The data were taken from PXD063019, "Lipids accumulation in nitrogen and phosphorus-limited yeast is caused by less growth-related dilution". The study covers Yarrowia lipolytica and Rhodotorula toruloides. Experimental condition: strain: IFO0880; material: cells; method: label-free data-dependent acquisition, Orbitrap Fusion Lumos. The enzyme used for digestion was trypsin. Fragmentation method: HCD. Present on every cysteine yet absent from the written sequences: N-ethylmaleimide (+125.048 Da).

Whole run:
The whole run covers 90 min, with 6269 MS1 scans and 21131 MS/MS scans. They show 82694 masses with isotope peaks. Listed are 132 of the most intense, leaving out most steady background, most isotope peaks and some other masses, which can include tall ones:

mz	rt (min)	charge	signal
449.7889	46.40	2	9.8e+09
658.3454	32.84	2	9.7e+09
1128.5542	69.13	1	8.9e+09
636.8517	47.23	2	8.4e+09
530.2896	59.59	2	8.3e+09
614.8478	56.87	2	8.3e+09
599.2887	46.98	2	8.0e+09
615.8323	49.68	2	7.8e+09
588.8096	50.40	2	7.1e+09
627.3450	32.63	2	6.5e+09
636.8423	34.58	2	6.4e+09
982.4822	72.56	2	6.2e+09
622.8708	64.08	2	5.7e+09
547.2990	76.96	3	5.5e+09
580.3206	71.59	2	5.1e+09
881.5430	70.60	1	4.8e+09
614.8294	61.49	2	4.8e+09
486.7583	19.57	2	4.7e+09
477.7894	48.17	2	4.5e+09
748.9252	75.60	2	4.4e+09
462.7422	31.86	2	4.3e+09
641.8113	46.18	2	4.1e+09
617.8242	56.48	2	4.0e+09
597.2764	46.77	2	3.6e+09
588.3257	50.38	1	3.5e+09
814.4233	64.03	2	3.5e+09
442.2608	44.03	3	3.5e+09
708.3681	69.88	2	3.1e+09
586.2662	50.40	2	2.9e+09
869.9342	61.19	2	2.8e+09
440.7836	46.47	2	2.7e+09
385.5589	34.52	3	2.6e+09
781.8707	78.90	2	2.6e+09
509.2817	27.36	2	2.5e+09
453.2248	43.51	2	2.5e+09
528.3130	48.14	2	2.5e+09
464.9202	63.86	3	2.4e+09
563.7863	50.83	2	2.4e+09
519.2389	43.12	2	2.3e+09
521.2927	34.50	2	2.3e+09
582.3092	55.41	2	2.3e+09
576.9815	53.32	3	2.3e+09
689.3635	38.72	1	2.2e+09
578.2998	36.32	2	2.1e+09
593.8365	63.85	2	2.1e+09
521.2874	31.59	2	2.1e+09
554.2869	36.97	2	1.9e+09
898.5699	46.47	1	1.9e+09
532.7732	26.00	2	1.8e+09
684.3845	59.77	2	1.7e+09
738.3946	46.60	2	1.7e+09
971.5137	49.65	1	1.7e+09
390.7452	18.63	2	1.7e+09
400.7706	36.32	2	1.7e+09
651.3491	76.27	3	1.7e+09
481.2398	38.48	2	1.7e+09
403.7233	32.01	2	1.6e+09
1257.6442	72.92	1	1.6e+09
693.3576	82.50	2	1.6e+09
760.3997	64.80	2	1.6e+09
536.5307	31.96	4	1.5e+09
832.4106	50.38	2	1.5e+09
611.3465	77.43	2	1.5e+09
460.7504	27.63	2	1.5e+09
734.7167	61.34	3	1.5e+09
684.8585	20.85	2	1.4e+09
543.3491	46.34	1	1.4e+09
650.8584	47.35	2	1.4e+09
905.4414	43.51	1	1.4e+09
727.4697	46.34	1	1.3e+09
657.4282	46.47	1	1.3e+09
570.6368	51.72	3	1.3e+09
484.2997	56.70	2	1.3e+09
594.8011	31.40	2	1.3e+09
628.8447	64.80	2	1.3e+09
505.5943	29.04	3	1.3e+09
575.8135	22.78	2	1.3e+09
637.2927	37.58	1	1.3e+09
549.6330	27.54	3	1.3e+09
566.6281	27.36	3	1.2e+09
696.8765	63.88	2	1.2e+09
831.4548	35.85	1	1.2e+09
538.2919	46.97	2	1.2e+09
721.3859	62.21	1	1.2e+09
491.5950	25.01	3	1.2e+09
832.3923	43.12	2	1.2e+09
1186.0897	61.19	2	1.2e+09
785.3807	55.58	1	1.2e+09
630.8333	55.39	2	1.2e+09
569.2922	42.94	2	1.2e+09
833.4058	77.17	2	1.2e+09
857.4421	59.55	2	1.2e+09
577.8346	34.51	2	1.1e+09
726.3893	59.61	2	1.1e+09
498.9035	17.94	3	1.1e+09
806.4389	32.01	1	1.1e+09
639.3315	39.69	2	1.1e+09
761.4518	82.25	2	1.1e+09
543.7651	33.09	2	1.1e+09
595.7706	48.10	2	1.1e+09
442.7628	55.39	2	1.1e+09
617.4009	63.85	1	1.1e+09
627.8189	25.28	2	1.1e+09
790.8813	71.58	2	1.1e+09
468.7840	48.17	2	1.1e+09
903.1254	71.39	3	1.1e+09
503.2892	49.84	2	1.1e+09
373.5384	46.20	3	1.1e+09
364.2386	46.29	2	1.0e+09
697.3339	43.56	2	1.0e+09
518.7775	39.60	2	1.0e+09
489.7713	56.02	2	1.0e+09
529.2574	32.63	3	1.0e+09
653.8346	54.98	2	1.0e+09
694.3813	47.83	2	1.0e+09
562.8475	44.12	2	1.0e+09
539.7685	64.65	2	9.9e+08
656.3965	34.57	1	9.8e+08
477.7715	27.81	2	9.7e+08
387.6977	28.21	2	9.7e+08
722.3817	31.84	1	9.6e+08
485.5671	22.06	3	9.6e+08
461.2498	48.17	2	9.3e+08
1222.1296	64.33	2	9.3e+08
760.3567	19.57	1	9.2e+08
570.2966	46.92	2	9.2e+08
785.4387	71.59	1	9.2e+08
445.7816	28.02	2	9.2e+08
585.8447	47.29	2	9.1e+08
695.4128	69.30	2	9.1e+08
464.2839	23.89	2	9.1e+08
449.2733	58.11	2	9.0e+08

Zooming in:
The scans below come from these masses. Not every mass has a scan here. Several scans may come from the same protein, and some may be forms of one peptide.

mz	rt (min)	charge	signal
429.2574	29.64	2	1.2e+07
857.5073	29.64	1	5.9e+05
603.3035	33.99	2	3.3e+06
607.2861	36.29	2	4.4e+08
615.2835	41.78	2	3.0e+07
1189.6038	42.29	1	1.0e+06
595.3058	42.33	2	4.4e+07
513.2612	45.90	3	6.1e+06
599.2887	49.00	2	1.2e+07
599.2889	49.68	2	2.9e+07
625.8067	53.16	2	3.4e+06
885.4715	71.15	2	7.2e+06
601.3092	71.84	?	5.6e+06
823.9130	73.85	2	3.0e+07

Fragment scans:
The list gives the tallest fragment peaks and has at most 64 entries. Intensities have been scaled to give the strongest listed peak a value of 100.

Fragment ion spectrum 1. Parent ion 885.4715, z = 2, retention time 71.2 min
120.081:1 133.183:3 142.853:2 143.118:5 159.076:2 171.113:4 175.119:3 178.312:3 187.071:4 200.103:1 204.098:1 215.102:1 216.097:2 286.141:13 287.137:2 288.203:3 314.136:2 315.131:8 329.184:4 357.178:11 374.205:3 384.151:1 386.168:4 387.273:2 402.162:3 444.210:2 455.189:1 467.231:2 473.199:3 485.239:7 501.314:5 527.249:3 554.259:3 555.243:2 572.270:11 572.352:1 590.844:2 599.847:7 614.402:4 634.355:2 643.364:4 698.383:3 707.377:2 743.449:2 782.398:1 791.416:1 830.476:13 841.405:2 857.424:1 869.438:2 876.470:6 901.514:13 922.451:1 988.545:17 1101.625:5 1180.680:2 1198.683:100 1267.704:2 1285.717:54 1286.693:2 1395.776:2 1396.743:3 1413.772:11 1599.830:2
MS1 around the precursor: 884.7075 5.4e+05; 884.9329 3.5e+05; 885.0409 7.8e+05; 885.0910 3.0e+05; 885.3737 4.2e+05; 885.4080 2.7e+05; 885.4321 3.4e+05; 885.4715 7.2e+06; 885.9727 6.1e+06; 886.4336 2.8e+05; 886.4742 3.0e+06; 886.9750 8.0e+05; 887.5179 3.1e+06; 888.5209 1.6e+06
Explained peaks:
175.12	y_1
288.20	y_2
387.27	y_3
501.31	y_4
614.40	y_5
743.45	y_6
830.48	y_7
901.51	y_8
988.55	y_9
1101.63	y_10
1198.68	y_11
599.85	y_11++
1285.72	y_12
643.36	y_12++
1413.77	y_13
1599.83	y_15
171.11	b_2
286.14	b_3
357.18	b_4
485.24	b_5
572.27	b_6
782.40	b_8
869.44	b_9
1180.68	y_11-H2O
590.84	y_11-H2O++
1267.70	y_12-H2O
634.36	y_12-H2O++
1395.78	y_13-H2O
1396.74	y_13-NH3
698.38	y_13-H2O++
791.42	y_15-H2O++
467.23	b_5-H2O
554.26	b_6-H2O
555.24	b_6-NH3
143.12	a_2
329.18	a_4
876.47	prec-H2O++
159.08	internal SA
187.07	internal DA
200.10	internal AQ
215.10	internal VD
216.10	internal QS
287.14	internal AQS
315.13	internal DAQ
402.16	internal DAQS
444.21	internal SELN
Match: AVDAQSPLSASELNVLR (confidence 99%)
Source protein: Mitochondrial fission 1 protein (AAT19DRAFT_12590, A0A2T0AGP8)

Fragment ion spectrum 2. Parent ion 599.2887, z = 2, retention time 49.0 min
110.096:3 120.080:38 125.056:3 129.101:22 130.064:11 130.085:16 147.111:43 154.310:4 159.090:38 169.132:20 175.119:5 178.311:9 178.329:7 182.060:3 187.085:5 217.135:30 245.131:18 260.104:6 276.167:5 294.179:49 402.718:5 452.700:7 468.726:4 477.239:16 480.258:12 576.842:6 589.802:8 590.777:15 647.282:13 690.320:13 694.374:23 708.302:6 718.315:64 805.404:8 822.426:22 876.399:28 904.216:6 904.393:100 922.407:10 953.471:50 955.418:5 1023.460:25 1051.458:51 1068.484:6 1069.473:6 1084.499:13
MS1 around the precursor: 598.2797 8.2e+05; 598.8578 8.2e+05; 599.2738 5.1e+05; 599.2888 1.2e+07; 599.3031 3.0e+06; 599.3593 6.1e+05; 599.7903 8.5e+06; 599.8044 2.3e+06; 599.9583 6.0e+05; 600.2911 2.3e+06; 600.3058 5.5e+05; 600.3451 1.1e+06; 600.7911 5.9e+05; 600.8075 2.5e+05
Explained peaks:
147.11	y_1
294.18	y_2
480.26	y_3
647.28	b_5
718.32	b_6
904.39	b_7
452.70	b_7++
1051.46	b_8
129.10	y_1-H2O
130.09	y_1-NH3
276.17	y_2-H2O
1023.46	y_8-H2O
690.32	a_6
876.40	a_7
590.78	prec-NH3++
120.08	immonium F
159.09	immonium W
Match: REETMAWFK (confidence 90%)
Source protein: Ribosomal protein L5 domain-containing protein (AAT19DRAFT_16754, A0A2T0A4C1)

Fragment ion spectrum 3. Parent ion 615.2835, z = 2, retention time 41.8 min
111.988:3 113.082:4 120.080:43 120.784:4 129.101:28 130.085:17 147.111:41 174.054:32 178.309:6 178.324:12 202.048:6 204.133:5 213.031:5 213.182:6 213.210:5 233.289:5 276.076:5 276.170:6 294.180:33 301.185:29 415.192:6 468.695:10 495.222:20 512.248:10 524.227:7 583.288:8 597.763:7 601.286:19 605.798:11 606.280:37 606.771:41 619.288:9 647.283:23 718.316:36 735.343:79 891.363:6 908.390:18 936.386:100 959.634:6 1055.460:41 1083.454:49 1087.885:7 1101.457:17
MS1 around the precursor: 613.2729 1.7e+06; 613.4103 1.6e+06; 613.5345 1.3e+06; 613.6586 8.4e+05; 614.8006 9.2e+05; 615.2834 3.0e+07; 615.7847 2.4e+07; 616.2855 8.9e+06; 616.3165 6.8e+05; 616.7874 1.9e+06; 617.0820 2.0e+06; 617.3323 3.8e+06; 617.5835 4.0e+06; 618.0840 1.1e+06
Against scan 2, this peptide measures about 31.99 Da heavier. Recurring here: that scan's b_5, b_6, y_1 and y_2. Shifted by that mass, divided by the ion's charge: that scan's b_7 to 936.39, b_7++ to 468.70, b_8 to 1083.45, y_3 to 512.25.
Explained peaks:
147.11	y_1
294.18	y_2
512.25	y_3
583.29	y_4
415.19	b_3
647.28	b_5
718.32	b_6
936.39	b_7
468.70	b_7++
1083.45	b_8
129.10	y_1-H2O
130.09	y_1-NH3
276.17	y_2-H2O
495.22	y_3-NH3
619.29	a_5
908.39	a_7
1055.46	a_8
606.28	prec-H2O++
606.77	prec-NH3++
120.08	immonium F
Match: REETMAW(+31.99)FK (confidence 90%)
Source protein: Ribosomal protein L5 domain-containing protein (AAT19DRAFT_16754, A0A2T0A4C1)

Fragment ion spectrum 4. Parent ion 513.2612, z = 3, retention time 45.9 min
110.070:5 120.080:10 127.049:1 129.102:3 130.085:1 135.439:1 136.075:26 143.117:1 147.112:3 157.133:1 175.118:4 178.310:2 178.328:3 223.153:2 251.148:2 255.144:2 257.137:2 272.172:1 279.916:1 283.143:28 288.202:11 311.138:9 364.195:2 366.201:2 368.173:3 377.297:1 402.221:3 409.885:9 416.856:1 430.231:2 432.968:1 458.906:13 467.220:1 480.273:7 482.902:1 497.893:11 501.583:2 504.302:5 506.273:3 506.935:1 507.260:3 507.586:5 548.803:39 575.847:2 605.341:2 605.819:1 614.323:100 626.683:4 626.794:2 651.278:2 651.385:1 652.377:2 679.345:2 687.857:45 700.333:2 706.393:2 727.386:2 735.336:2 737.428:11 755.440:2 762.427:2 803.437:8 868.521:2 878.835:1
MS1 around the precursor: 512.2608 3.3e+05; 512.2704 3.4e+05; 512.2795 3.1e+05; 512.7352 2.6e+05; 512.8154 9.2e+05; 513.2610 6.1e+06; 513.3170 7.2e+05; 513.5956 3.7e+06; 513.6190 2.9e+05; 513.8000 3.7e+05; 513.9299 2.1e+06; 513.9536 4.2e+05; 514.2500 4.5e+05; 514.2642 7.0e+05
Explained peaks:
175.12	y_1
272.17	y_2
506.27	y_4
605.34	y_5
706.39	y_6
803.44	y_7
402.22	y_7++
480.27	y_8++
548.80	y_9++
614.32	y_10++
409.89	y_10+++
687.86	y_11++
458.91	y_11+++
311.14	b_2
735.34	b_5
368.17	b_5++
467.22	b_7++
255.14	y_2-NH3
605.82	y_10-NH3++
679.35	y_11-NH3++
283.14	a_2
507.26	prec-H2O+++
507.59	prec-NH3+++
110.07	immonium H
120.08	immonium F
136.08	immonium Y
Match: YFMHRPTVSFPR (confidence 99%)
Source protein: RHTO0S08e00496g1_1 (RHTO0S_08e00496g, A0A061B8Y1)

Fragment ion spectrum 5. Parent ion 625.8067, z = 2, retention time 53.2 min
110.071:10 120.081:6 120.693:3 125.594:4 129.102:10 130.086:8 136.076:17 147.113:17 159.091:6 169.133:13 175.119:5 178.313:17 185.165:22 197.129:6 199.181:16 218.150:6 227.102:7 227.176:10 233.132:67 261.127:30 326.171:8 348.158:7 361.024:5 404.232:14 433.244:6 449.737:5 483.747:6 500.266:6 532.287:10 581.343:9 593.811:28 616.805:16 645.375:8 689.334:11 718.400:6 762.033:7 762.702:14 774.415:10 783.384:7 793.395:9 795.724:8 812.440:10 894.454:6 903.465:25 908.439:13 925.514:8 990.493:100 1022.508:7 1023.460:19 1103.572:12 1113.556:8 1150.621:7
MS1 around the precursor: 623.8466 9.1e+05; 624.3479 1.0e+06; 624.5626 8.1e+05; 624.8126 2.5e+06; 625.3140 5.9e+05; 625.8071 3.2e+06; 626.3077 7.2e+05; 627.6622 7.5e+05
Explained peaks:
147.11	y_1
218.15	y_2
404.23	y_3
532.29	y_4
645.38	y_5
774.42	y_6
903.47	y_7
990.49	y_8
1103.57	y_9
261.13	b_2
348.16	b_3
129.10	y_1-H2O
130.09	y_1-NH3
197.13	b_2-CH4SO
783.38	b_7-CH4SO
233.13	a_2
593.81	prec-CH4SO++
616.81	prec-H2O++
159.09	immonium W
Match: M(+15.99)LSEELQWAK (confidence 99%)
Source protein: BY PROTMAP: gi|472587423|gb|EMS24922.1| protein bcp1 [Rhodosporidium toruloides NP11] gi|647401355|emb|CDR47529.1| RHTO0S14e04918g1_1 [Rhodosporidium toruloides] (FGENESH: predicted gene_2.700, A0A0K3CAV2)

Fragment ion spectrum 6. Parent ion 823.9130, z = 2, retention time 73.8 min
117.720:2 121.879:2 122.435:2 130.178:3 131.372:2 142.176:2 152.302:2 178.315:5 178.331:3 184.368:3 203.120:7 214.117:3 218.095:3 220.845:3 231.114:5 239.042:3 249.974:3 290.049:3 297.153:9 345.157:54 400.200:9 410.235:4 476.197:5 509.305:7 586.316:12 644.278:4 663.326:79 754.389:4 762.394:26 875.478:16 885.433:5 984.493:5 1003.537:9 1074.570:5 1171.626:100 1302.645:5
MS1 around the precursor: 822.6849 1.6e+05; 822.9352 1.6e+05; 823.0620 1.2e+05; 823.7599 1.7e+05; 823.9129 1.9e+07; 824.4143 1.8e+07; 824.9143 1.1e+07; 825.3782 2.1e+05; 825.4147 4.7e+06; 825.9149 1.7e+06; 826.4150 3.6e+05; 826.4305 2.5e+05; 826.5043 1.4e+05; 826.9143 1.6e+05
Explained peaks:
663.33	y_5
762.39	y_6
875.48	y_7
1003.54	y_8
1074.57	y_9
1171.63	y_10
586.32	y_10++
1302.65	y_11
231.11	b_2
345.16	b_3
476.20	b_4
644.28	b_6
885.43	b_8
984.49	b_9
203.12	a_2
214.12	internal VN
297.15	internal PAQ
410.24	internal PAQI
509.31	internal PAQIV
Match: MVNMPAQIVPPMYR (confidence 99%)
Source protein: BY PROTMAP: gi|472587423|gb|EMS24922.1| protein bcp1 [Rhodosporidium toruloides NP11] gi|647401355|emb|CDR47529.1| RHTO0S14e04918g1_1 [Rhodosporidium toruloides] (FGENESH: predicted gene_2.700, A0A0K3CAV2)

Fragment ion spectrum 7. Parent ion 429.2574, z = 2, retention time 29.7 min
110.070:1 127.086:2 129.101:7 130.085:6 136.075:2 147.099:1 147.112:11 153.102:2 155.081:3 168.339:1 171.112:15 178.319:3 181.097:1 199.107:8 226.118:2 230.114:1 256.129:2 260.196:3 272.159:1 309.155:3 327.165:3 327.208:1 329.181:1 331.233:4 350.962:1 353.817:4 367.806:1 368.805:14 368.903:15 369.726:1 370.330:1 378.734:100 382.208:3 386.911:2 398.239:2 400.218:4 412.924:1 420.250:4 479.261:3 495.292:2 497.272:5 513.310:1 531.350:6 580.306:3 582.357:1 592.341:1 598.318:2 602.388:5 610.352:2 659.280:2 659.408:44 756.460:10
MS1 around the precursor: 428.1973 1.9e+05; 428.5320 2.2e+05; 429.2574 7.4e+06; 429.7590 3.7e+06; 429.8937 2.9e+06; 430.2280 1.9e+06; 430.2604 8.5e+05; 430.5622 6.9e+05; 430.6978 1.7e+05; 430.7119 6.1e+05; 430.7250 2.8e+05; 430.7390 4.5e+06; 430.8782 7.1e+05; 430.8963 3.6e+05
Explained peaks:
147.11	y_1
260.20	y_2
331.23	y_3
531.35	y_5
602.39	y_6
659.41	y_7
756.46	y_8
378.73	y_8++
199.11	b_2
256.13	b_3
327.17	b_4
598.32	b_7
129.10	y_1-H2O
130.09	y_1-NH3
369.73	y_8-H2O++
181.10	b_2-H2O
309.16	b_4-H2O
580.31	b_7-H2O
171.11	a_2
420.25	prec-H2O++
127.09	internal PG-CO
155.08	internal PG
226.12	internal PGA
230.11	internal GAT
272.16	internal ATV
329.18	internal GATV
497.27	internal PGATVA
Match: TPGATVAIK (confidence 99%)
Source protein: RHTO0S08e00496g1_1 (RHTO0S_08e00496g, A0A061B8Y1)

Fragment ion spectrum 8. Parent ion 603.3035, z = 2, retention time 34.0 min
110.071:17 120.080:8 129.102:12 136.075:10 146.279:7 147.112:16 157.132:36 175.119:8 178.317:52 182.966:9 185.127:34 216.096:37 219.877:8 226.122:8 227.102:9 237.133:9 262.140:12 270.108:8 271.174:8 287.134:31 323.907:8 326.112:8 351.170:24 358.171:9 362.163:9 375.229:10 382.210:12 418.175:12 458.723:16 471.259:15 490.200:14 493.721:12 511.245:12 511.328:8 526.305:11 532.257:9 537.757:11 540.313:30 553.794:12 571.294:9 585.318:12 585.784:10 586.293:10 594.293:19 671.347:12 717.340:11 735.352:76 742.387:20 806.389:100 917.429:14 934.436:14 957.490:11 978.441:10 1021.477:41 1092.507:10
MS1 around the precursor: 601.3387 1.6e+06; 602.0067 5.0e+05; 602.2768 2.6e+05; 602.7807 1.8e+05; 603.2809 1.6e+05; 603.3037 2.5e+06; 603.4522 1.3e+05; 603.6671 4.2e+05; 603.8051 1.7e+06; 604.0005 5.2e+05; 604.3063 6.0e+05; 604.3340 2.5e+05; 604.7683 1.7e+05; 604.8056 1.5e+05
Explained peaks:
147.11	y_1
351.17	y_3
735.35	y_7
806.39	y_8
934.44	y_9
1021.48	y_10
511.25	y_10++
1092.51	y_11
185.13	b_2
471.26	b_5
129.10	y_1-H2O
540.31	y_6-CH4SO
742.39	y_8-CH4SO
917.43	y_9-NH3
537.76	y_11-H2O++
382.21	b_4-H2O
157.13	a_2
594.29	prec-H2O++
216.10	internal SQ
287.13	internal ASQ
358.17	internal ASQA
418.18	internal SQAM
Match: LASQAMPGVGM(+15.99)K (confidence 95%)
Source protein: 30S ribosomal protein S10 (FGENESH: predicted gene_9.434, A0A0K3CKL1)

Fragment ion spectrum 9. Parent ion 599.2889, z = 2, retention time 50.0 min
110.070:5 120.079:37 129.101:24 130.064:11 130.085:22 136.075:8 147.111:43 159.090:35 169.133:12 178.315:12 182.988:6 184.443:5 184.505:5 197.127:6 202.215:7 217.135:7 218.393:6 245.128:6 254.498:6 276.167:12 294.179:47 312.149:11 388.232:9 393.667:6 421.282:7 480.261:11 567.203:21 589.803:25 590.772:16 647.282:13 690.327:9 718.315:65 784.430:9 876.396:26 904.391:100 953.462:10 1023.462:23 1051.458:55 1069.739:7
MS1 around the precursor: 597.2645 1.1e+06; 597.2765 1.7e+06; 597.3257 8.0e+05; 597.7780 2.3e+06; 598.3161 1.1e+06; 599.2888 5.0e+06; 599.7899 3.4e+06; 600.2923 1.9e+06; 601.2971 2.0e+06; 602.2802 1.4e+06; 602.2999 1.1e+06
The same precursor as scan 2. The peaks in common include that scan's b_5, b_6, b_7, b_8, y_1, y_2 and y_3.
Explained peaks:
147.11	y_1
294.18	y_2
480.26	y_3
647.28	b_5
718.32	b_6
904.39	b_7
1051.46	b_8
129.10	y_1-H2O
130.09	y_1-NH3
276.17	y_2-H2O
1023.46	y_8-H2O
876.40	a_7
590.77	prec-NH3++
120.08	immonium F
159.09	immonium W
Match: REETMAWFK (confidence 95%)
Source protein: Ribosomal protein L5 domain-containing protein (AAT19DRAFT_16754, A0A2T0A4C1)

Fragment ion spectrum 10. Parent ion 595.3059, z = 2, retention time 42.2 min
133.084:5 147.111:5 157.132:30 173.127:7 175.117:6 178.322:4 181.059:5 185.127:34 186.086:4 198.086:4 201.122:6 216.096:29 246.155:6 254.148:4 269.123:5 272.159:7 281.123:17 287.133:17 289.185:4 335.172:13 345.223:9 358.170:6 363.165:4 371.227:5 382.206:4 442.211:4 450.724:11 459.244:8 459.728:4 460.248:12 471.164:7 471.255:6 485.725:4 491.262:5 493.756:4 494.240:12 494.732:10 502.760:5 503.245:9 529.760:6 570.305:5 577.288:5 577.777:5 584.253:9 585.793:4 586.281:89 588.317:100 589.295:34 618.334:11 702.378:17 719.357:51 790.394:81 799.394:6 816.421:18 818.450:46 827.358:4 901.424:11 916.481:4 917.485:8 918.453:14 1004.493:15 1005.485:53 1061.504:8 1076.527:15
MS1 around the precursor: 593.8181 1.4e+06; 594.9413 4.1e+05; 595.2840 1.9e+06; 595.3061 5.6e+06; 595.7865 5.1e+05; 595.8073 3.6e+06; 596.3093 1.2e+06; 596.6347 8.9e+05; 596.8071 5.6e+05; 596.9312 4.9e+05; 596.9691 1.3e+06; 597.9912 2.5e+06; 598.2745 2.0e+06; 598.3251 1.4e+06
Against scan 8, this peptide measures about 16.00 Da lighter. The peaks in common include that scan's b_2, b_5 and y_1. Moved by the same mass: that scan's y_3 to 335.17, y_7 to 719.36, y_8 to 790.39, y_9 to 918.45, y_10 to 1005.49.
Explained peaks:
147.11	y_1
335.17	y_3
491.26	y_5
588.32	y_6
719.36	y_7
790.39	y_8
918.45	y_9
459.73	y_9++
1005.49	y_10
503.25	y_10++
1076.53	y_11
185.13	b_2
272.16	b_3
471.26	b_5
901.42	y_9-NH3
494.24	y_10-H2O++
494.73	y_10-NH3++
529.76	y_11-H2O++
254.15	b_3-H2O
382.21	b_4-H2O
157.13	a_2
198.09	internal SQ-H2O
216.10	internal SQ
269.12	internal ASQ-H2O
287.13	internal ASQ
358.17	internal ASQA
442.21	internal PGVGM
Match: LASQAMPGVGMK (confidence 99%)
Source protein: 30S ribosomal protein S10 (FGENESH: predicted gene_9.434, A0A0K3CKL1)

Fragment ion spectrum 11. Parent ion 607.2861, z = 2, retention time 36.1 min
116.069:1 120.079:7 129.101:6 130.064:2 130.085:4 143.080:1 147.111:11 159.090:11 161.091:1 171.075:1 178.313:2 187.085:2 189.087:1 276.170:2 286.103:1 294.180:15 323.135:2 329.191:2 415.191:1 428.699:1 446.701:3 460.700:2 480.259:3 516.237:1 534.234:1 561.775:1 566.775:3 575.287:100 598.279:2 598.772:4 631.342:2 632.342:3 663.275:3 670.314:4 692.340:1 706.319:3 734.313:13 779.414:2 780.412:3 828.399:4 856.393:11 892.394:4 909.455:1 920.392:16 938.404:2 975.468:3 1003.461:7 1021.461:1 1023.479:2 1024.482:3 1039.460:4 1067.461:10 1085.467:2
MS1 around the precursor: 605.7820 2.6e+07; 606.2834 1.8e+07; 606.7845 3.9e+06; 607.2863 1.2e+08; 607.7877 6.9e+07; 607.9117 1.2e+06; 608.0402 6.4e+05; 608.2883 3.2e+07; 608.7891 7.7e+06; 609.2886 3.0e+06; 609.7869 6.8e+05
Compared with scan 9, the neutral mass is about 15.99 Da heavier. Recurring here: scan 9's y_1, y_2 and y_3. Moved by the same mass: that scan's b_5 to 663.28, b_6 to 734.31, b_7 to 920.39, b_8 to 1067.46.
Explained peaks:
147.11	y_1
294.18	y_2
480.26	y_3
415.19	b_3
516.24	b_4
663.28	b_5
734.31	b_6
920.39	b_7
460.70	b_7++
1067.46	b_8
534.23	b_8++
129.10	y_1-H2O
130.09	y_1-NH3
276.17	y_2-H2O
1039.46	y_8-H2O
323.14	b_5-H2O++
670.31	b_6-CH4SO
856.39	b_7-CH4SO
1003.46	b_8-CH4SO
706.32	a_6
892.39	a_7
575.29	prec-CH4SO++
598.28	prec-H2O++
598.77	prec-NH3++
120.08	immonium F
159.09	immonium W
Match: REETM(+15.99)AWFK (confidence 95%)
Source protein: Ribosomal protein L5 domain-containing protein (AAT19DRAFT_16754, A0A2T0A4C1)

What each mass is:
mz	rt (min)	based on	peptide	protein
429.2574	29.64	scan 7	TPGATVAIK	RHTO0S08e00496g1_1 (A0A061B8Y1)
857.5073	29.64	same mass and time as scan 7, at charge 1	TPGATVAIK	RHTO0S08e00496g1_1 (A0A061B8Y1)
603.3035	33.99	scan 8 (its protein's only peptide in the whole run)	LASQAMPGVGM(+15.99)K	30S ribosomal protein S10 (A0A0K3CKL1) (rests on one peptide)
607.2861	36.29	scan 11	REETM(+15.99)AWFK	Ribosomal protein L5 domain-containing protein (A0A2T0A4C1)
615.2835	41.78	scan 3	REETMAW(+31.99)FK	Ribosomal protein L5 domain-containing protein (A0A2T0A4C1)
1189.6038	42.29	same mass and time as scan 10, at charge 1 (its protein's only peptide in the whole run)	LASQAMPGVGMK	30S ribosomal protein S10 (A0A0K3CKL1) (rests on one peptide)
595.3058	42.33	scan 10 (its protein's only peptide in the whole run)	LASQAMPGVGMK	30S ribosomal protein S10 (A0A0K3CKL1) (rests on one peptide)
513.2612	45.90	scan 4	YFMHRPTVSFPR	RHTO0S08e00496g1_1 (A0A061B8Y1)
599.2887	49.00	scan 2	REETMAWFK	Ribosomal protein L5 domain-containing protein (A0A2T0A4C1)
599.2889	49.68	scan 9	REETMAWFK	Ribosomal protein L5 domain-containing protein (A0A2T0A4C1)
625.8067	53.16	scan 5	M(+15.99)LSEELQWAK	BY PROTMAP: gi|472587423|gb|EMS24922.1| protein bcp1 [Rhodosporidium toruloides NP11] gi|647401355|emb|CDR47529.1| RHTO0S14e04918g1_1 [Rhodosporidium toruloides] (A0A0K3CAV2)
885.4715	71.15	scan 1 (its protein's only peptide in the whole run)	AVDAQSPLSASELNVLR	Mitochondrial fission 1 protein (A0A2T0AGP8) (rests on one peptide)
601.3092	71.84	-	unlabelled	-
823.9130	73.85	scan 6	MVNMPAQIVPPMYR	BY PROTMAP: gi|472587423|gb|EMS24922.1| protein bcp1 [Rhodosporidium toruloides NP11] gi|647401355|emb|CDR47529.1| RHTO0S14e04918g1_1 [Rhodosporidium toruloides] (A0A0K3CAV2)

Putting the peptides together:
- Scans 4 and 7: 2 peptides of RHTO0S08e00496g1_1 (RHTO0S_08e00496g, A0A061B8Y1). These scans cover residues 327-335 and 400-411 of its 734 residues.
- Scans 5 and 6: 2 peptides of BY PROTMAP: gi|472587423|gb|EMS24922.1| protein bcp1 [Rhodosporidium toruloides NP11] gi|647401355|emb|CDR47529.1| RHTO0S14e04918g1_1 [Rhodosporidium toruloides] (FGENESH: predicted gene_2.700, A0A0K3CAV2). These scans cover residues 184-207 of its 341 residues.